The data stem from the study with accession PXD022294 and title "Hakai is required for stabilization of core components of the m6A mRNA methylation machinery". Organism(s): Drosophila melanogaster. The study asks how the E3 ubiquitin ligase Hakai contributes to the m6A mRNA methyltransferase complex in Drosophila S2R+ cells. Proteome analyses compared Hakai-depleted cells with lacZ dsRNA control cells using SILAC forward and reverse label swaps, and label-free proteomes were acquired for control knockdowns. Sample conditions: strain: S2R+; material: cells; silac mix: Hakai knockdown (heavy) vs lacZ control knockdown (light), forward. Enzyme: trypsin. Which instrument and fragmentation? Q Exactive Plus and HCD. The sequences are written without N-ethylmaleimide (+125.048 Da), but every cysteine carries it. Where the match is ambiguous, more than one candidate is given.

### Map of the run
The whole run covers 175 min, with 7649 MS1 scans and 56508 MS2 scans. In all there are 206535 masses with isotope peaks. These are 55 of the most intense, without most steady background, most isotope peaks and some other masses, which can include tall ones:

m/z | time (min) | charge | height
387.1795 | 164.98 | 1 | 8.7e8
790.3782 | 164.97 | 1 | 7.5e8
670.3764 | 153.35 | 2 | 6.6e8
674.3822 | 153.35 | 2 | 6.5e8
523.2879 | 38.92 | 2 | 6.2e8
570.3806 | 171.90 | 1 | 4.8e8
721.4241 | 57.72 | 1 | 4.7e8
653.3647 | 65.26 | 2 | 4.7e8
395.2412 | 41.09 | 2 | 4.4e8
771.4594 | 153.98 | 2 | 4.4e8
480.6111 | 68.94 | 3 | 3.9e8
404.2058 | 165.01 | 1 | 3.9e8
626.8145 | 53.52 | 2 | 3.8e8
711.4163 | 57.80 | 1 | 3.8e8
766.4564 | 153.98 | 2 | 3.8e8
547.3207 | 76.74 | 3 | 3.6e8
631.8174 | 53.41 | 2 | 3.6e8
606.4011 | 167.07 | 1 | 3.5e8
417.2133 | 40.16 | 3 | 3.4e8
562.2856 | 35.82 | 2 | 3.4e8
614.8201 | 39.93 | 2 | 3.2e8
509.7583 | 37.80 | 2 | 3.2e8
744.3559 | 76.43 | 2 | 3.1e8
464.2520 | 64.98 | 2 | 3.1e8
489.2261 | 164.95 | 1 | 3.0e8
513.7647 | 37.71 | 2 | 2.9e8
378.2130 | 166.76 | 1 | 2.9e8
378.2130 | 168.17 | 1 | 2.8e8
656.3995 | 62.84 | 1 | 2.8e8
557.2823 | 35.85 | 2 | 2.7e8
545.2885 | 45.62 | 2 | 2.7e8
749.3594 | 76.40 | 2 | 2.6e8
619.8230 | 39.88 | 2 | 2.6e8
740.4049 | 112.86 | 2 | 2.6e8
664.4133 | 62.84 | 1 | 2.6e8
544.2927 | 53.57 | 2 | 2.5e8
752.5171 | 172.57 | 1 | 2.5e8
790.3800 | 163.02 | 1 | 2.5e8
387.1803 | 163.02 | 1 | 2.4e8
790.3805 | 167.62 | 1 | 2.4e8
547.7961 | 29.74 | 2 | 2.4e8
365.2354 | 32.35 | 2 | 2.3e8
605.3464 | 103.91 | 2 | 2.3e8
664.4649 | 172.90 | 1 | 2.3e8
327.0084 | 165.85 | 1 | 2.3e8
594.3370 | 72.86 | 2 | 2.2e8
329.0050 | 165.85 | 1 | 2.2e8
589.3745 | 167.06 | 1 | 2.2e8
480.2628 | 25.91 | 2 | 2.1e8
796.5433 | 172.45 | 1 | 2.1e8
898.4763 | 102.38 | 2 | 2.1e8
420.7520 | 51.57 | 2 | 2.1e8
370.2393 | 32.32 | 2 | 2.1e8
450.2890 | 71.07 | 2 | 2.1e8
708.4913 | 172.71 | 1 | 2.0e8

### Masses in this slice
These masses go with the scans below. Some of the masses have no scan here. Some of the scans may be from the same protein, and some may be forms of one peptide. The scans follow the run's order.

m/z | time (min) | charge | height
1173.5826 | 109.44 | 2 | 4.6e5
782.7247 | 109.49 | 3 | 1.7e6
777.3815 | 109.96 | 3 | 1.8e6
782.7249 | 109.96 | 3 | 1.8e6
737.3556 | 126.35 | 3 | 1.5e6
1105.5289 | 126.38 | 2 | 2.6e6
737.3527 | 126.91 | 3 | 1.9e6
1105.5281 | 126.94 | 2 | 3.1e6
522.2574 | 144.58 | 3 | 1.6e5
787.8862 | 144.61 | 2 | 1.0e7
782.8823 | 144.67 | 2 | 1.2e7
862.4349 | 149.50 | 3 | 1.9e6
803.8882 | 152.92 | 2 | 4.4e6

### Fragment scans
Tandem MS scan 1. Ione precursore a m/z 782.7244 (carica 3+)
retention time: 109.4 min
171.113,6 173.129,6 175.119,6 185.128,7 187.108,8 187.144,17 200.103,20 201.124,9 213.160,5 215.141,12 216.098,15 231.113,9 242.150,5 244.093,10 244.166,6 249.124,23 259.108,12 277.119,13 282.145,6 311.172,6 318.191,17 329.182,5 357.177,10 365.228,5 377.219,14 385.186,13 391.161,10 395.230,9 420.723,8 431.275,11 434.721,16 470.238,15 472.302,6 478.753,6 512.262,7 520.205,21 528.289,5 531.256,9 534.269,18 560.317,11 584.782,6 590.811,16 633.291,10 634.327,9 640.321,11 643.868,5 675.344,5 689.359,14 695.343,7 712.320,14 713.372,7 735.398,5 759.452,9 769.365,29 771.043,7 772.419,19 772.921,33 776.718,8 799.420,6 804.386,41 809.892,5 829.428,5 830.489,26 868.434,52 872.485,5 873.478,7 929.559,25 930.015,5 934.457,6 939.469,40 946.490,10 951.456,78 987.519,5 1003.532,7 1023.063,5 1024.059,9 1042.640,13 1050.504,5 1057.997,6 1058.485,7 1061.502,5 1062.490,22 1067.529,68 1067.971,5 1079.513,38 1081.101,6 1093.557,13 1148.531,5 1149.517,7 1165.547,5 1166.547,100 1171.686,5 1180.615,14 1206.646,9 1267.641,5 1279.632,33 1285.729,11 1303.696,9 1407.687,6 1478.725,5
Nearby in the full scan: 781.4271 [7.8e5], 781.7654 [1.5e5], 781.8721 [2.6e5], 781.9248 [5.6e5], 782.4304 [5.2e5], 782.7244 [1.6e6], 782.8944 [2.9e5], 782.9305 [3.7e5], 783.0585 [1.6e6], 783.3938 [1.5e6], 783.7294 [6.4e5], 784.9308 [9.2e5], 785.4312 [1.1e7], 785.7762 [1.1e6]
Peptide matches: {"K[+8.0142]EVM[+15.9949]QEVAQLSQFDEELYK[+8.0142]": 0.99}
Fragment matches:
318.191	y2
431.275	y3
560.317	y4
689.359	y5
804.386	y6
951.456	y7
1079.513	y8
1166.547	y9
1279.632	y10
1407.687	y11
1478.725	y12
365.228	b3
512.262	b4
640.321	b5
769.365	b6
385.186	b6²⁺
868.434	b7
434.721	b7²⁺
939.469	b8
470.238	b8²⁺
1067.529	b9
534.269	b9²⁺
1180.615	b10
590.811	b10²⁺
1267.641	b11
634.327	b11²⁺
1061.502	y8-H2O
1062.490	y8-NH3
531.256	y8-H2O²⁺
1148.531	y9-H2O
1149.517	y9-NH3
695.343	y11-H2O²⁺
1003.532	b9-CH4SO
1050.504	b9-NH3
776.718	parent-H2O³⁺
171.113	VA internal
173.129	LS-CO internal
200.103	AQ internal
201.124	LS internal
216.098	SQ internal
242.150	QL internal
311.172	QLS-H2O internal
329.182	QLS internal
357.177	QEV internal
391.161	QFD internal
520.205	QFDE internal

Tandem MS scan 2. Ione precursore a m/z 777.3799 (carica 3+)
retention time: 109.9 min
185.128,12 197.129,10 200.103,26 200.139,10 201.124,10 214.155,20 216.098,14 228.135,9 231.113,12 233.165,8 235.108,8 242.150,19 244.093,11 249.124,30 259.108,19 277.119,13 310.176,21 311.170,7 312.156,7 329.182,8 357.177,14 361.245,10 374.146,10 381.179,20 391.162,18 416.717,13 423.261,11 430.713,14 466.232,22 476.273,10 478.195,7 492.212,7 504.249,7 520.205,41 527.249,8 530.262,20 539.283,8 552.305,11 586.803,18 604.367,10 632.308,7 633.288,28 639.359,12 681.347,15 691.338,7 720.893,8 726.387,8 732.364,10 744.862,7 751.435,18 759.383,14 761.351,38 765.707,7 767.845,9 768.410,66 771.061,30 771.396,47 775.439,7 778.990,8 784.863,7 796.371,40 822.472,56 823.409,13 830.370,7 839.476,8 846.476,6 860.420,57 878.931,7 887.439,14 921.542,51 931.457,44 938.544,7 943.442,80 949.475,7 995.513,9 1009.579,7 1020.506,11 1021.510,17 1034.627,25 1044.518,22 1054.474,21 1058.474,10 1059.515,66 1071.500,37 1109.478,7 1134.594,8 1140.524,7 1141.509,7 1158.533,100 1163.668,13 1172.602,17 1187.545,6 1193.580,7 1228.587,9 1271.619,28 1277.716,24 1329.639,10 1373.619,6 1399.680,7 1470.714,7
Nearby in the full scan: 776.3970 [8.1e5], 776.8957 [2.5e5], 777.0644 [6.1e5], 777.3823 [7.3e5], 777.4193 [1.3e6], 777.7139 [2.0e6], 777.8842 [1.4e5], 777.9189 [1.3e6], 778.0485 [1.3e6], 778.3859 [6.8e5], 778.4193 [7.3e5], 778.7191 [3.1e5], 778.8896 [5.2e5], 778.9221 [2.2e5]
Peptide matches: {"KEVM[+15.9949]QEVAQLSQFDEELYK": 0.99}
Fragment matches:
310.176	y2
423.261	y3
552.305	y4
681.347	y5
796.371	y6
943.442	y7
1071.500	y8
1158.533	y9
1271.619	y10
1399.680	y11
1470.714	y12
504.249	b4
632.308	b5
761.351	b6
381.179	b6²⁺
860.420	b7
430.713	b7²⁺
931.457	b8
466.232	b8²⁺
1059.515	b9
530.262	b9²⁺
1172.602	b10
586.803	b10²⁺
1054.474	y8-NH3
527.249	y8-H2O²⁺
1140.524	y9-H2O
1141.509	y9-NH3
691.338	y11-H2O²⁺
995.513	b9-CH4SO
200.103	AQ internal
201.124	LS internal
214.155	QL-CO internal
216.098	SQ internal
242.150	QL internal
311.170	QLS-H2O internal
329.182	QLS internal
357.177	QEV internal
391.162	QFD internal
478.195	SQFD internal
520.205	QFDE internal

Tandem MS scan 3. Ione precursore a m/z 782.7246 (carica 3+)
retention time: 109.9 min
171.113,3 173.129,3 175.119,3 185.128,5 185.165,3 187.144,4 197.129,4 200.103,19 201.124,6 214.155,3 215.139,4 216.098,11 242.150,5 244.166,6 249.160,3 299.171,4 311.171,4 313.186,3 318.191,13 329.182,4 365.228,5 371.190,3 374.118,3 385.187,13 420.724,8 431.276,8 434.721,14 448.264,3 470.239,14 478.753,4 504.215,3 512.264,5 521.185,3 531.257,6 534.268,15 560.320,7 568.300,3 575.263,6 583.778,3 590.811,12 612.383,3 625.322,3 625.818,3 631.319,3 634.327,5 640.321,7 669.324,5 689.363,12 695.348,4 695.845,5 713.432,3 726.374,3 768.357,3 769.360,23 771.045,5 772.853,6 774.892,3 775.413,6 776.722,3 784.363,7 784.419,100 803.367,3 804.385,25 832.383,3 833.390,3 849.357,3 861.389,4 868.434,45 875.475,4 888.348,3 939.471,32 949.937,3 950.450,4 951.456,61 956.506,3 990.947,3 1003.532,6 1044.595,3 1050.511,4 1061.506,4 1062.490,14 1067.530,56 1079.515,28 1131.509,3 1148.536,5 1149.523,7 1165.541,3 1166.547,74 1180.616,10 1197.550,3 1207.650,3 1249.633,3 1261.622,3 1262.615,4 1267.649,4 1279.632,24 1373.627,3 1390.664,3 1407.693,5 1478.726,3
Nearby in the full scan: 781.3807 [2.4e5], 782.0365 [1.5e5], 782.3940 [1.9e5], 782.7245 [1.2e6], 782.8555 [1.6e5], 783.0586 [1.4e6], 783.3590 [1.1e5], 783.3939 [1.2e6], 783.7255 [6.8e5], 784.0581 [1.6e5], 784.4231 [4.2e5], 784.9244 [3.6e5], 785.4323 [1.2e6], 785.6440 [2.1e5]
Same precursor as scan 1 and at about the same time. The peaks in common include that scan's y5, y6, y7, y8, y9, y10, y11 and y12.
Peptide matches: {"K[+8.0142]EVM[+15.9949]QEVAQLSQFDEELYK[+8.0142]": 0.99}
Fragment matches:
318.191	y2
431.276	y3
560.320	y4
689.363	y5
804.385	y6
951.456	y7
1079.515	y8
1166.547	y9
583.778	y9²⁺
1279.632	y10
1407.693	y11
1478.726	y12
365.228	b3
512.264	b4
640.321	b5
769.360	b6
385.187	b6²⁺
868.434	b7
434.721	b7²⁺
939.471	b8
470.239	b8²⁺
1067.530	b9
534.268	b9²⁺
1180.616	b10
590.811	b10²⁺
1267.649	b11
634.327	b11²⁺
1061.506	y8-H2O
1062.490	y8-NH3
531.257	y8-H2O²⁺
1148.536	y9-H2O
1149.523	y9-NH3
575.263	y9-NH3²⁺
1261.622	y10-H2O
1262.615	y10-NH3
631.319	y10-H2O²⁺
1390.664	y11-NH3
695.348	y11-H2O²⁺
448.264	b4-CH4SO
875.475	b8-CH4SO
1003.532	b9-CH4SO
1050.511	b9-NH3
1249.633	b11-H2O
625.322	b11-H2O²⁺
625.818	b11-NH3²⁺
949.937	b16-NH3²⁺
776.722	parent-H2O³⁺
171.113	VA internal
173.129	LS-CO internal
200.103	AQ internal
201.124	LS internal
214.155	QL-CO internal
216.098	SQ internal
242.150	QL internal
299.171	VAQ internal
311.171	QLS-H2O internal
313.186	AQL internal
329.182	QLS internal
374.118	DEE internal
504.215	EVM[+15.9949]Q internal
521.185	FDEE internal
695.845	y11-H2O²⁺ iso1

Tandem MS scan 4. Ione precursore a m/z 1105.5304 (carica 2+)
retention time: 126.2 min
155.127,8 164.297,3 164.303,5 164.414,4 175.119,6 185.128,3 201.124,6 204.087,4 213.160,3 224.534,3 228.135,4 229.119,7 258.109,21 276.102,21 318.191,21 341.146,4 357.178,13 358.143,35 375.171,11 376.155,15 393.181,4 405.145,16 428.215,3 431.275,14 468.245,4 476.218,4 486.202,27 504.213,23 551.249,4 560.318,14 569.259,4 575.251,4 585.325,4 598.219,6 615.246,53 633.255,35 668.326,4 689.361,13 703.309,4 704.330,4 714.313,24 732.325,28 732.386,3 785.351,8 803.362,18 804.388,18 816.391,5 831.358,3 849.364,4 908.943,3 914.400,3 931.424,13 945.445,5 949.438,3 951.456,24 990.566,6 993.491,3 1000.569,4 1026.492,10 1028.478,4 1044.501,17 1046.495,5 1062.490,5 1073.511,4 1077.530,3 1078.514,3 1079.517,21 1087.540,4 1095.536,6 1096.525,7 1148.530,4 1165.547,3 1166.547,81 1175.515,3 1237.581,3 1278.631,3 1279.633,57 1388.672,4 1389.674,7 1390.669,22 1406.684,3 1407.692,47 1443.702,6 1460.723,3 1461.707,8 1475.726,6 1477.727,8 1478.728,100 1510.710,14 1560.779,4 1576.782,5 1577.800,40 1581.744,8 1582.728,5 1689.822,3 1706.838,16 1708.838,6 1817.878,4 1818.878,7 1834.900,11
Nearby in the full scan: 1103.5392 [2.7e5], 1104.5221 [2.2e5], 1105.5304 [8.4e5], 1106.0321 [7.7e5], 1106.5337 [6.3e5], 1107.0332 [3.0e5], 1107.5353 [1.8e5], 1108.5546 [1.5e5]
Relative to scan 1, the neutral mass is about 136.11 Da lighter. The peaks in common include that scan's y5, y6, y7, y8, y9, y10, y11 and y12. Shifted by that mass: scan 1's b3 to 229.119 (b2 here), b4 to 376.155 (b3 here), b5 to 504.213 (b4 here), b6 to 633.255 (b5 here), b7 to 732.325 (b6 here).
Peptide matches: {"EVM[+15.9949]QEVAQLSQFDEELYK[+8.0142]": 0.99}
Fragment matches:
155.127	y1
318.191	y2
431.275	y3
560.318	y4
689.361	y5
804.388	y6
951.456	y7
1079.517	y8
1166.547	y9
1279.633	y10
1407.692	y11
1478.728	y12
1577.800	y13
1706.838	y14
1834.900	y15
229.119	b2
376.155	b3
504.213	b4
633.255	b5
732.325	b6
803.362	b7
931.424	b8
1044.501	b9
1062.490	y8-NH3
1148.530	y9-H2O
1389.674	y11-H2O
1390.669	y11-NH3
1460.723	y12-H2O
1461.707	y12-NH3
1560.779	y13-NH3
1689.822	y14-NH3
1817.878	y15-NH3
908.943	y15-H2O²⁺
358.143	b3-H2O
486.202	b4-H2O
569.259	b5-CH4SO
615.246	b5-H2O
668.326	b6-CH4SO
714.313	b6-H2O
785.351	b7-H2O
914.400	b8-NH3
1026.492	b9-H2O
201.124	a2
476.218	a4
704.330	a6
1096.525	parent-H2O²⁺
258.109	QE internal
276.102	M[+15.9949]Q internal
357.178	QEV internal
375.171	VM[+15.9949]Q internal
405.145	M[+15.9949]QE internal
428.215	QEVA internal
1818.878	y15-NH3 iso1

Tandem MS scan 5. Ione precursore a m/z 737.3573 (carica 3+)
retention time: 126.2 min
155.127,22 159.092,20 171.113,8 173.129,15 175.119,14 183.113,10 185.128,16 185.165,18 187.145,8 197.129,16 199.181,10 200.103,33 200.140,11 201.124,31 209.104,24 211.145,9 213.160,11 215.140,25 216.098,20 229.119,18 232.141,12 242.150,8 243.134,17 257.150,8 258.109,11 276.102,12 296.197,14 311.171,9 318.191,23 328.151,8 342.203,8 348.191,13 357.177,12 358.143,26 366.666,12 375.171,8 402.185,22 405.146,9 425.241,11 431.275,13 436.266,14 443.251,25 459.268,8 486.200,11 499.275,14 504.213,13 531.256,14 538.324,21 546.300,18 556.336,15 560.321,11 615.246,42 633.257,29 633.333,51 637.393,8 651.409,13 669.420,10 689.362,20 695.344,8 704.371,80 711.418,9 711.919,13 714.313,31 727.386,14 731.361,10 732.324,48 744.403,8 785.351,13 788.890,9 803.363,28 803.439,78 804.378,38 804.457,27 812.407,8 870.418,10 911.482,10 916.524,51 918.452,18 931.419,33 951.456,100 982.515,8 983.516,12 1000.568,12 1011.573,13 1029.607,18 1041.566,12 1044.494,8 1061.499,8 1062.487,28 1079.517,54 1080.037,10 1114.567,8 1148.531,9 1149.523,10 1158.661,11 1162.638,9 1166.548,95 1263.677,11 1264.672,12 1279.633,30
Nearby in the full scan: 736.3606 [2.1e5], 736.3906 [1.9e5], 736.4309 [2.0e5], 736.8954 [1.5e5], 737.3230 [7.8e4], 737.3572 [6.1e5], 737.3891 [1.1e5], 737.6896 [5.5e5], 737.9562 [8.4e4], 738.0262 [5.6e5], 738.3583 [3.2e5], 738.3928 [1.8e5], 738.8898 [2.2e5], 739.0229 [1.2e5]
The same neutral mass as scan 4, at another charge and at about the same time. Recurring here: that scan's y2, y3, y4, y5, y7, y8, y9 and y10.
Peptide matches: {"EVM[+15.9949]QEVAQLSQFDEELYK[+8.0142]": 0.99}
Fragment matches:
155.127	y1
318.191	y2
431.275	y3
560.321	y4
689.362	y5
951.456	y7
1079.517	y8
1166.548	y9
1279.633	y10
229.119	b2
504.213	b4
633.257	b5
732.324	b6
803.363	b7
931.419	b8
1061.499	y8-H2O
1062.487	y8-NH3
531.256	y8-H2O²⁺
1148.531	y9-H2O
1149.523	y9-NH3
695.344	y11-H2O²⁺
358.143	b3-H2O
486.200	b4-H2O
615.246	b5-H2O
714.313	b6-H2O
785.351	b7-H2O
201.124	a2
171.113	VA internal
200.103	AQ internal
215.140	EL-CO internal
216.098	SQ internal
242.150	QL internal
243.134	EL internal
258.109	QE internal
276.102	M[+15.9949]Q internal
357.177	QEV internal
375.171	VM[+15.9949]Q internal
405.146	M[+15.9949]QE internal

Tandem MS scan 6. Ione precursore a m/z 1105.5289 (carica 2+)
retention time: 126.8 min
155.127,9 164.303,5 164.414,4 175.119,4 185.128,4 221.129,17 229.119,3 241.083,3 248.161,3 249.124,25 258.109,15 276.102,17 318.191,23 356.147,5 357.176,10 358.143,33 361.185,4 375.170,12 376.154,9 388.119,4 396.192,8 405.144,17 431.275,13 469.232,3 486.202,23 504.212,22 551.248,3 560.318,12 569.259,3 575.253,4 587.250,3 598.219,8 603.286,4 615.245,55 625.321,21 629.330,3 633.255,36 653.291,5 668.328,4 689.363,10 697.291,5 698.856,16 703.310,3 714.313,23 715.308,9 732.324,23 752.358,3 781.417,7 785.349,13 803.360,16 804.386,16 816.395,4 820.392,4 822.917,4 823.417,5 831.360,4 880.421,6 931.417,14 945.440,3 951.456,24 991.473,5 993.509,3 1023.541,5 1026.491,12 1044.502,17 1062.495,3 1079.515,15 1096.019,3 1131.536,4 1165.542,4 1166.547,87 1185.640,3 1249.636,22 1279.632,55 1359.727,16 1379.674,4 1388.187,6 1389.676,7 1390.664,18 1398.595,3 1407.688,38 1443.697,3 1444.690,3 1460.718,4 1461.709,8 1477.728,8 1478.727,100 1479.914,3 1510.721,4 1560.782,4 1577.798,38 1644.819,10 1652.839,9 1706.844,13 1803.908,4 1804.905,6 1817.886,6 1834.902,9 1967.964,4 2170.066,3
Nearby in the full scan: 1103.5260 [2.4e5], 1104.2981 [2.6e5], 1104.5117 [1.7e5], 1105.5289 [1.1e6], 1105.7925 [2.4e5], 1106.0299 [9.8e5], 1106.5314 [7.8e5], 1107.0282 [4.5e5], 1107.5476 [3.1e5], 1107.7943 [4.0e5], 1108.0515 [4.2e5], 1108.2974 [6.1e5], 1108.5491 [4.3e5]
Same precursor as scan 4. The peaks in common include that scan's y8, y9, y10, y11, y12, y13, y14 and y15.
Peptide matches: {"EVM[+15.9949]QEVAQLSQFDEELYK[+8.0142]": 0.99}
Fragment matches:
155.127	y1
318.191	y2
431.275	y3
560.318	y4
689.363	y5
804.386	y6
951.456	y7
1079.515	y8
1166.547	y9
1279.632	y10
1407.688	y11
1478.727	y12
1577.798	y13
1706.844	y14
1834.902	y15
991.473	y16²⁺
229.119	b2
376.154	b3
504.212	b4
633.255	b5
732.324	b6
803.360	b7
931.417	b8
1044.502	b9
1131.536	b10
1062.495	y8-NH3
1389.676	y11-H2O
1390.664	y11-NH3
1460.718	y12-H2O
1461.709	y12-NH3
1560.782	y13-NH3
1817.886	y15-NH3
358.143	b3-H2O
486.202	b4-H2O
569.259	b5-CH4SO
615.245	b5-H2O
668.328	b6-CH4SO
714.313	b6-H2O
785.349	b7-H2O
1026.491	b9-H2O
258.109	QE internal
276.102	M[+15.9949]Q internal
357.176	QEV internal
375.170	VM[+15.9949]Q internal
405.144	M[+15.9949]QE internal

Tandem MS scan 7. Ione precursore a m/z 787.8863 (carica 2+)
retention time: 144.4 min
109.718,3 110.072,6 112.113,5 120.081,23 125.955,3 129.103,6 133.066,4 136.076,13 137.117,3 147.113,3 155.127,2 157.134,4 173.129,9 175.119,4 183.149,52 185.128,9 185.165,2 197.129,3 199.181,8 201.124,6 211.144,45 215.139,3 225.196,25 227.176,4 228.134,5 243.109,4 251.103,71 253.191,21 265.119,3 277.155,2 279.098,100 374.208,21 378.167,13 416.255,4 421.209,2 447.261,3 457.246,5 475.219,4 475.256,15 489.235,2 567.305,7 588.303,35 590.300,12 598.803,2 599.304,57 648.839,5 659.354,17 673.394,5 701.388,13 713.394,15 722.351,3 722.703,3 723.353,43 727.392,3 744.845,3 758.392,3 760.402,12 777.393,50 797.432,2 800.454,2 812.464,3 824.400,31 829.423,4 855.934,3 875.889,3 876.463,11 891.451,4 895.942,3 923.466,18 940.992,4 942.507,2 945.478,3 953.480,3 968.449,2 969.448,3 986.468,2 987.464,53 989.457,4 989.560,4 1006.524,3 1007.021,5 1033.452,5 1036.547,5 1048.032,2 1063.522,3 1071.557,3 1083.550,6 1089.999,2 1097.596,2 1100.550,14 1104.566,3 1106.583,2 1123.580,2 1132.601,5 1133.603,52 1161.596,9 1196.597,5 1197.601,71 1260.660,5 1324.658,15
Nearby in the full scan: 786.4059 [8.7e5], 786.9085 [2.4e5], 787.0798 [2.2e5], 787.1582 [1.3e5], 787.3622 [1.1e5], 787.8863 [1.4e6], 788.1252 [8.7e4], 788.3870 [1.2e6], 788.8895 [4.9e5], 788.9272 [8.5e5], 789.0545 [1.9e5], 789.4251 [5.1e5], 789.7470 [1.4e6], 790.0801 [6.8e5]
Peptide matches: {"DYVPLYTPFFM[+15.9949]R[+10.0083]": 0.99}
Fragment matches:
185.128	y1
723.353	y5
824.400	y6
987.464	y7
1100.550	y8
1197.601	y9
599.304	y9²⁺
648.839	y10²⁺
279.098	b2
378.167	b3
475.219	b4
588.303	b5
659.354	y5-CH4SO
760.402	y6-CH4SO
923.466	y7-CH4SO
969.448	y7-H2O
1036.547	y8-CH4SO
1133.603	y9-CH4SO
567.305	y9-CH4SO²⁺
590.300	y9-H2O²⁺
251.103	a2
183.149	PL-CO internal
197.129	VP internal
211.144	PL internal
265.119	YT internal
277.155	LY internal
374.208	PLY internal
475.256	PLYT internal
120.081	immonium F
136.076	immonium Y

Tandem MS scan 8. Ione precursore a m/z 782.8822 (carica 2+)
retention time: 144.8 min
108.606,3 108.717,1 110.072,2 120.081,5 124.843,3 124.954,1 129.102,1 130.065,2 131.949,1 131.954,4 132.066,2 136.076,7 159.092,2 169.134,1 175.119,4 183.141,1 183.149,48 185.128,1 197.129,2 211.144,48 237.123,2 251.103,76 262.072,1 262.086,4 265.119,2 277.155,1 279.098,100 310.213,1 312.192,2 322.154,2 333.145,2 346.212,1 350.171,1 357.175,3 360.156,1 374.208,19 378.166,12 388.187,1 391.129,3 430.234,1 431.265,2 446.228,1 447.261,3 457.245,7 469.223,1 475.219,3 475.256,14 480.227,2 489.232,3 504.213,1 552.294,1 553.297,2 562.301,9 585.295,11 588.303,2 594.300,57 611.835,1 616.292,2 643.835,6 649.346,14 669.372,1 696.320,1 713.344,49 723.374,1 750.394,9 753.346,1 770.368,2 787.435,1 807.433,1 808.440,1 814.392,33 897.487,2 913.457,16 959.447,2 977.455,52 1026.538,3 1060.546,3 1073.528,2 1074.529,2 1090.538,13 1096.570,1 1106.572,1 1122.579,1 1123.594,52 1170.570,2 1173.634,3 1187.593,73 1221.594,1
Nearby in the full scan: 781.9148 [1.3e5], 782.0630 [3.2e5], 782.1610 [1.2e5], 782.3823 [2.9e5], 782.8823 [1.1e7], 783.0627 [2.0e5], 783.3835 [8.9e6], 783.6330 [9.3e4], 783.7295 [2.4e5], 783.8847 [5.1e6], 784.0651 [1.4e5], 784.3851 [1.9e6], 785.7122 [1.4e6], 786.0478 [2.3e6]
Compared with scan 7, this peptide measures about 10.01 Da lighter. Shared peaks include scan 7's b2, b3, b4 and b5. Moved by the same mass: that scan's y1 to 175.119, y5 to 713.344, y6 to 814.392, y7 to 977.455, y8 to 1090.538.
Peptide matches: {"DYVPLYTPFFM[+15.9949]R": 0.99}
Fragment matches:
175.119	y1
322.154	y2
469.223	y3
616.292	y4
713.344	y5
814.392	y6
977.455	y7
489.232	y7²⁺
1090.538	y8
1187.593	y9
594.300	y9²⁺
643.835	y10²⁺
279.098	b2
378.166	b3
475.219	b4
588.303	b5
552.294	y4-CH4SO
649.346	y5-CH4SO
696.320	y5-NH3
750.394	y6-CH4SO
913.457	y7-CH4SO
959.447	y7-H2O
480.227	y7-H2O²⁺
1026.538	y8-CH4SO
1123.594	y9-CH4SO
1170.570	y9-NH3
562.301	y9-CH4SO²⁺
585.295	y9-H2O²⁺
611.835	y10-CH4SO²⁺
360.156	b3-H2O
251.103	a2
350.171	a3
169.134	VP-CO internal
183.149	PL-CO internal
197.129	VP internal
211.144	PL internal
237.123	YT-CO internal
265.119	YT internal
277.155	LY internal
310.213	VPL internal
374.208	PLY internal
475.256	PLYT internal
120.081	immonium F
136.076	immonium Y

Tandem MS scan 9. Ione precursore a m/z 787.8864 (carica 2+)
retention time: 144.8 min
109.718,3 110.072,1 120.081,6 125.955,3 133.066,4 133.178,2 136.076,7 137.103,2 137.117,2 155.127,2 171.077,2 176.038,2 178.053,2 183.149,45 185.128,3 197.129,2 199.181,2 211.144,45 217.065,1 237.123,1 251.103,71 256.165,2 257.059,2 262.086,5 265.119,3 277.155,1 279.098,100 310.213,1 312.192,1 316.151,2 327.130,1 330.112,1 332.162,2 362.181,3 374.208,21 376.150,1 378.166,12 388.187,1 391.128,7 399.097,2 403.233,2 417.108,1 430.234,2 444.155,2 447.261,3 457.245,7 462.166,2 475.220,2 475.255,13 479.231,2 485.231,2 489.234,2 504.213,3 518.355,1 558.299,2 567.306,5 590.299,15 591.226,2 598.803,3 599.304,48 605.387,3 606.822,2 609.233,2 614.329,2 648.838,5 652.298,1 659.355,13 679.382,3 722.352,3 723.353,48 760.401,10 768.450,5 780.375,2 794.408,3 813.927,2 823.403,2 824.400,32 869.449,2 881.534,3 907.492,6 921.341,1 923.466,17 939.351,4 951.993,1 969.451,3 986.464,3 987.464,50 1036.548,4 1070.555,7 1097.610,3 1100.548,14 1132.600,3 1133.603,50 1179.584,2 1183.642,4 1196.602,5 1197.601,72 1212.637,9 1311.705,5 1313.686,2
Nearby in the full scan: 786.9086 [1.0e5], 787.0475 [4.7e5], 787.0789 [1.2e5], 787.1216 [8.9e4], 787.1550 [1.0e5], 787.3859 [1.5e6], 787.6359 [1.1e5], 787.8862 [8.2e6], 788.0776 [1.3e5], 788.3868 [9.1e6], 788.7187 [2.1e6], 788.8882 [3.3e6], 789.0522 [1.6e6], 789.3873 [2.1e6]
The same precursor as scan 7 and at about the same time. Shared peaks include that scan's y1, y5, y6, y7, y8, y9, y9²⁺ and y10²⁺.
Peptide matches: {"DYVPLYTPFFM[+15.9949]R[+10.0083]": 0.99}
Fragment matches:
185.128	y1
332.162	y2
479.231	y3
723.353	y5
824.400	y6
987.464	y7
1100.548	y8
1197.601	y9
599.304	y9²⁺
648.838	y10²⁺
279.098	b2
378.166	b3
475.220	b4
659.355	y5-CH4SO
760.401	y6-CH4SO
923.466	y7-CH4SO
969.451	y7-H2O
485.231	y7-H2O²⁺
1036.548	y8-CH4SO
1133.603	y9-CH4SO
1179.584	y9-H2O
567.306	y9-CH4SO²⁺
590.299	y9-H2O²⁺
251.103	a2
183.149	PL-CO internal
197.129	VP internal
211.144	PL internal
237.123	YT-CO internal
265.119	YT internal
277.155	LY internal
310.213	VPL internal
374.208	PLY internal
475.255	PLYT internal
120.081	immonium F
136.076	immonium Y

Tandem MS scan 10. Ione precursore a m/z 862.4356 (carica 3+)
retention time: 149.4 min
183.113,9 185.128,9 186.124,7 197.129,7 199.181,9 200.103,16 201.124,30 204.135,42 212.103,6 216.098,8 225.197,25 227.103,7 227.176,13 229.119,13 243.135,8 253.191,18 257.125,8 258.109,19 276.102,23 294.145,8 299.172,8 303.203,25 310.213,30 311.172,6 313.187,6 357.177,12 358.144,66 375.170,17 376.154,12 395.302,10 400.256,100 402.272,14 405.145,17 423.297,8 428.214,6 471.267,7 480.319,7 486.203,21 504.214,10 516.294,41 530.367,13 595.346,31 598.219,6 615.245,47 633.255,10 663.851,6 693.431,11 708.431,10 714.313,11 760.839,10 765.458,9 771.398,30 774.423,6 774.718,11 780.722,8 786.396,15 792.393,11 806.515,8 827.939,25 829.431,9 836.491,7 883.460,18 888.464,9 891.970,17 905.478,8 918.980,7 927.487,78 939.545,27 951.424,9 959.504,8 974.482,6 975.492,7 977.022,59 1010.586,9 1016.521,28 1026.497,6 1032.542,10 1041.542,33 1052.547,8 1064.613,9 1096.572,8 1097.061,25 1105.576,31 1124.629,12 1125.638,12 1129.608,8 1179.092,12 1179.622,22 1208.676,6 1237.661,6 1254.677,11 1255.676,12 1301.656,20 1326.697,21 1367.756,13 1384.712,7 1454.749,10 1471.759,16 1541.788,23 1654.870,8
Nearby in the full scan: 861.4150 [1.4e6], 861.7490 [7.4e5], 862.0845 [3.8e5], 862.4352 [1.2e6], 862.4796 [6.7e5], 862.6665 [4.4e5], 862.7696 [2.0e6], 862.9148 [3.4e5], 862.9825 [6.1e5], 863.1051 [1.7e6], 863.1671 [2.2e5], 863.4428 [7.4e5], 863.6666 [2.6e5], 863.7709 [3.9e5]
Relative to scan 5, the neutral mass is about 375.23 Da heavier. Recurring here: that scan's b2, b4 and b5. Moved by the same mass: scan 5's y1 to 530.367 (y5 here), y2 to 693.431 (y6 here), y3 to 806.515 (y7 here), y7 to 1326.697 (y11 here), y8 to 1454.749 (y12 here).
Peptide matches: {"EVM[+15.9949]QEVAQLSQFDEELYKVVGK": 0.99}
Fragment matches:
204.135	y2
303.203	y3
402.272	y4
530.367	y5
693.431	y6
806.515	y7
1179.622	y10
1326.697	y11
663.851	y11²⁺
1454.749	y12
1541.788	y13
771.398	y13²⁺
1654.870	y14
827.939	y14²⁺
891.970	y15²⁺
927.487	y16²⁺
977.022	y17²⁺
1041.542	y18²⁺
1105.576	y19²⁺
1179.092	y20²⁺
786.396	y20³⁺
229.119	b2
376.154	b3
504.214	b4
633.255	b5
186.124	y2-H2O
883.460	y15-NH3²⁺
918.980	y16-NH3²⁺
1032.542	y18-H2O²⁺
1096.572	y19-H2O²⁺
1097.061	y19-NH3²⁺
358.144	b3-H2O
486.203	b4-H2O
615.245	b5-H2O
714.313	b6-H2O
1026.497	b9-H2O
201.124	a2
200.103	AQ internal
216.098	SQ internal
243.135	EL internal
258.109	QE internal
276.102	M[+15.9949]Q internal
299.172	VAQ internal
313.187	AQL internal
357.177	QEV internal
375.170	VM[+15.9949]Q internal
405.145	M[+15.9949]QE internal
428.214	QEVA internal

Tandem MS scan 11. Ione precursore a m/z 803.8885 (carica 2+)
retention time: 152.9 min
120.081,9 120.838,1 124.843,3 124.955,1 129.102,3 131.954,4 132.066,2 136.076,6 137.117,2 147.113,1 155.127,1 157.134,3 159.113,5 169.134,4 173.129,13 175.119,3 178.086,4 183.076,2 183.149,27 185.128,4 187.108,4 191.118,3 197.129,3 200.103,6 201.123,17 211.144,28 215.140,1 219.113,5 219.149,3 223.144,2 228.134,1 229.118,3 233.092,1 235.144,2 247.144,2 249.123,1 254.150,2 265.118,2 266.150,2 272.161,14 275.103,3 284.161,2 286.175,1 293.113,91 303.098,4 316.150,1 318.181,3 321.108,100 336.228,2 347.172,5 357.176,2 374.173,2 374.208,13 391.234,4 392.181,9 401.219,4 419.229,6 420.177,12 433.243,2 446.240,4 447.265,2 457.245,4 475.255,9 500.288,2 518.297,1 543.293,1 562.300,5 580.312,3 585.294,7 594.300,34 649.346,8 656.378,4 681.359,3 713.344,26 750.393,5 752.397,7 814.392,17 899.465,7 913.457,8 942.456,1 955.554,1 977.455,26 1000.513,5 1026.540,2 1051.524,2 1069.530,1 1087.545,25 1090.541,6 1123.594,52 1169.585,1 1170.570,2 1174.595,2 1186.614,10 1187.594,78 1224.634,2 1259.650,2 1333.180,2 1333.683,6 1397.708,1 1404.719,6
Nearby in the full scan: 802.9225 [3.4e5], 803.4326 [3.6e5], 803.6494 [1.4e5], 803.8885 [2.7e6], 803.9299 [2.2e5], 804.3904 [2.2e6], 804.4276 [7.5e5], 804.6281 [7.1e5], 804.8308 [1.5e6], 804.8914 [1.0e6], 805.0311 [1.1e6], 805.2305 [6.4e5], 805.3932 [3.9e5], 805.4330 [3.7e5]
Against scan 8, the neutral mass is about 42.01 Da heavier. Shared peaks include scan 8's y1, y5, y6, y7, y8, y9 and y9²⁺. Shifted by that mass: that scan's b2 to 321.108, b3 to 420.177.
Peptide matches: {"[+42.0106]-DYVPLYTPFFM[+15.9949]R": 0.80, "anything else": 0.20}
Fragment matches:
175.119	y1
713.344	y5
814.392	y6
977.455	y7
1090.541	y8
1187.594	y9
594.300	y9²⁺
321.108	b2
420.177	b3
649.346	y5-CH4SO
750.393	y6-CH4SO
913.457	y7-CH4SO
1026.540	y8-CH4SO
1123.594	y9-CH4SO
1169.585	y9-H2O
1170.570	y9-NH3
562.300	y9-CH4SO²⁺
585.294	y9-H2O²⁺
303.098	b2-H2O
293.113	a2
392.181	a3
169.134	VP-CO internal
183.149	PL-CO internal
197.129	VP internal
211.144	PL internal
265.118	YT internal
374.208	PLY internal
475.255	PLYT internal
120.081	immonium F
136.076	immonium Y

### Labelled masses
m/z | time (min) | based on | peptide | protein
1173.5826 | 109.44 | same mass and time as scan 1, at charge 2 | K[+8.0142]EVM[+15.9949]QEVAQLSQFDEELYK[+8.0142] | SerRS
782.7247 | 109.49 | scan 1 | K[+8.0142]EVM[+15.9949]QEVAQLSQFDEELYK[+8.0142] | SerRS
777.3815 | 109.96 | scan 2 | KEVM[+15.9949]QEVAQLSQFDEELYK | SerRS
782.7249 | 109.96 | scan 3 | K[+8.0142]EVM[+15.9949]QEVAQLSQFDEELYK[+8.0142] | SerRS
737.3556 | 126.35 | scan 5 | EVM[+15.9949]QEVAQLSQFDEELYK[+8.0142] | SerRS
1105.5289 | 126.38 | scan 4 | EVM[+15.9949]QEVAQLSQFDEELYK[+8.0142] | SerRS
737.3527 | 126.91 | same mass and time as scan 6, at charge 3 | EVM[+15.9949]QEVAQLSQFDEELYK[+8.0142] | SerRS
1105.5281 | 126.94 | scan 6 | EVM[+15.9949]QEVAQLSQFDEELYK[+8.0142] | SerRS
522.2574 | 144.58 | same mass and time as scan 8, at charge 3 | DYVPLYTPFFM[+15.9949]R | SerRS
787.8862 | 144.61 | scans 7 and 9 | DYVPLYTPFFM[+15.9949]R[+10.0083] | SerRS
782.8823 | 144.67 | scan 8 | DYVPLYTPFFM[+15.9949]R | SerRS
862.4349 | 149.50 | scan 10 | EVM[+15.9949]QEVAQLSQFDEELYKVVGK | SerRS
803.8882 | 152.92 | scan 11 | [+42.0106]-DYVPLYTPFFM[+15.9949]R (uncertain) | SerRS, if the peptide is right

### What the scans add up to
- Scans 1, 2, 3, 4, 5, 6, 7, 8, 9 and 10: 4 peptides of serine--tRNA ligase (SerRS, Q9VQL1). These scans cover residues 220-254 of its 501 residues. Scan 11 may belong here too.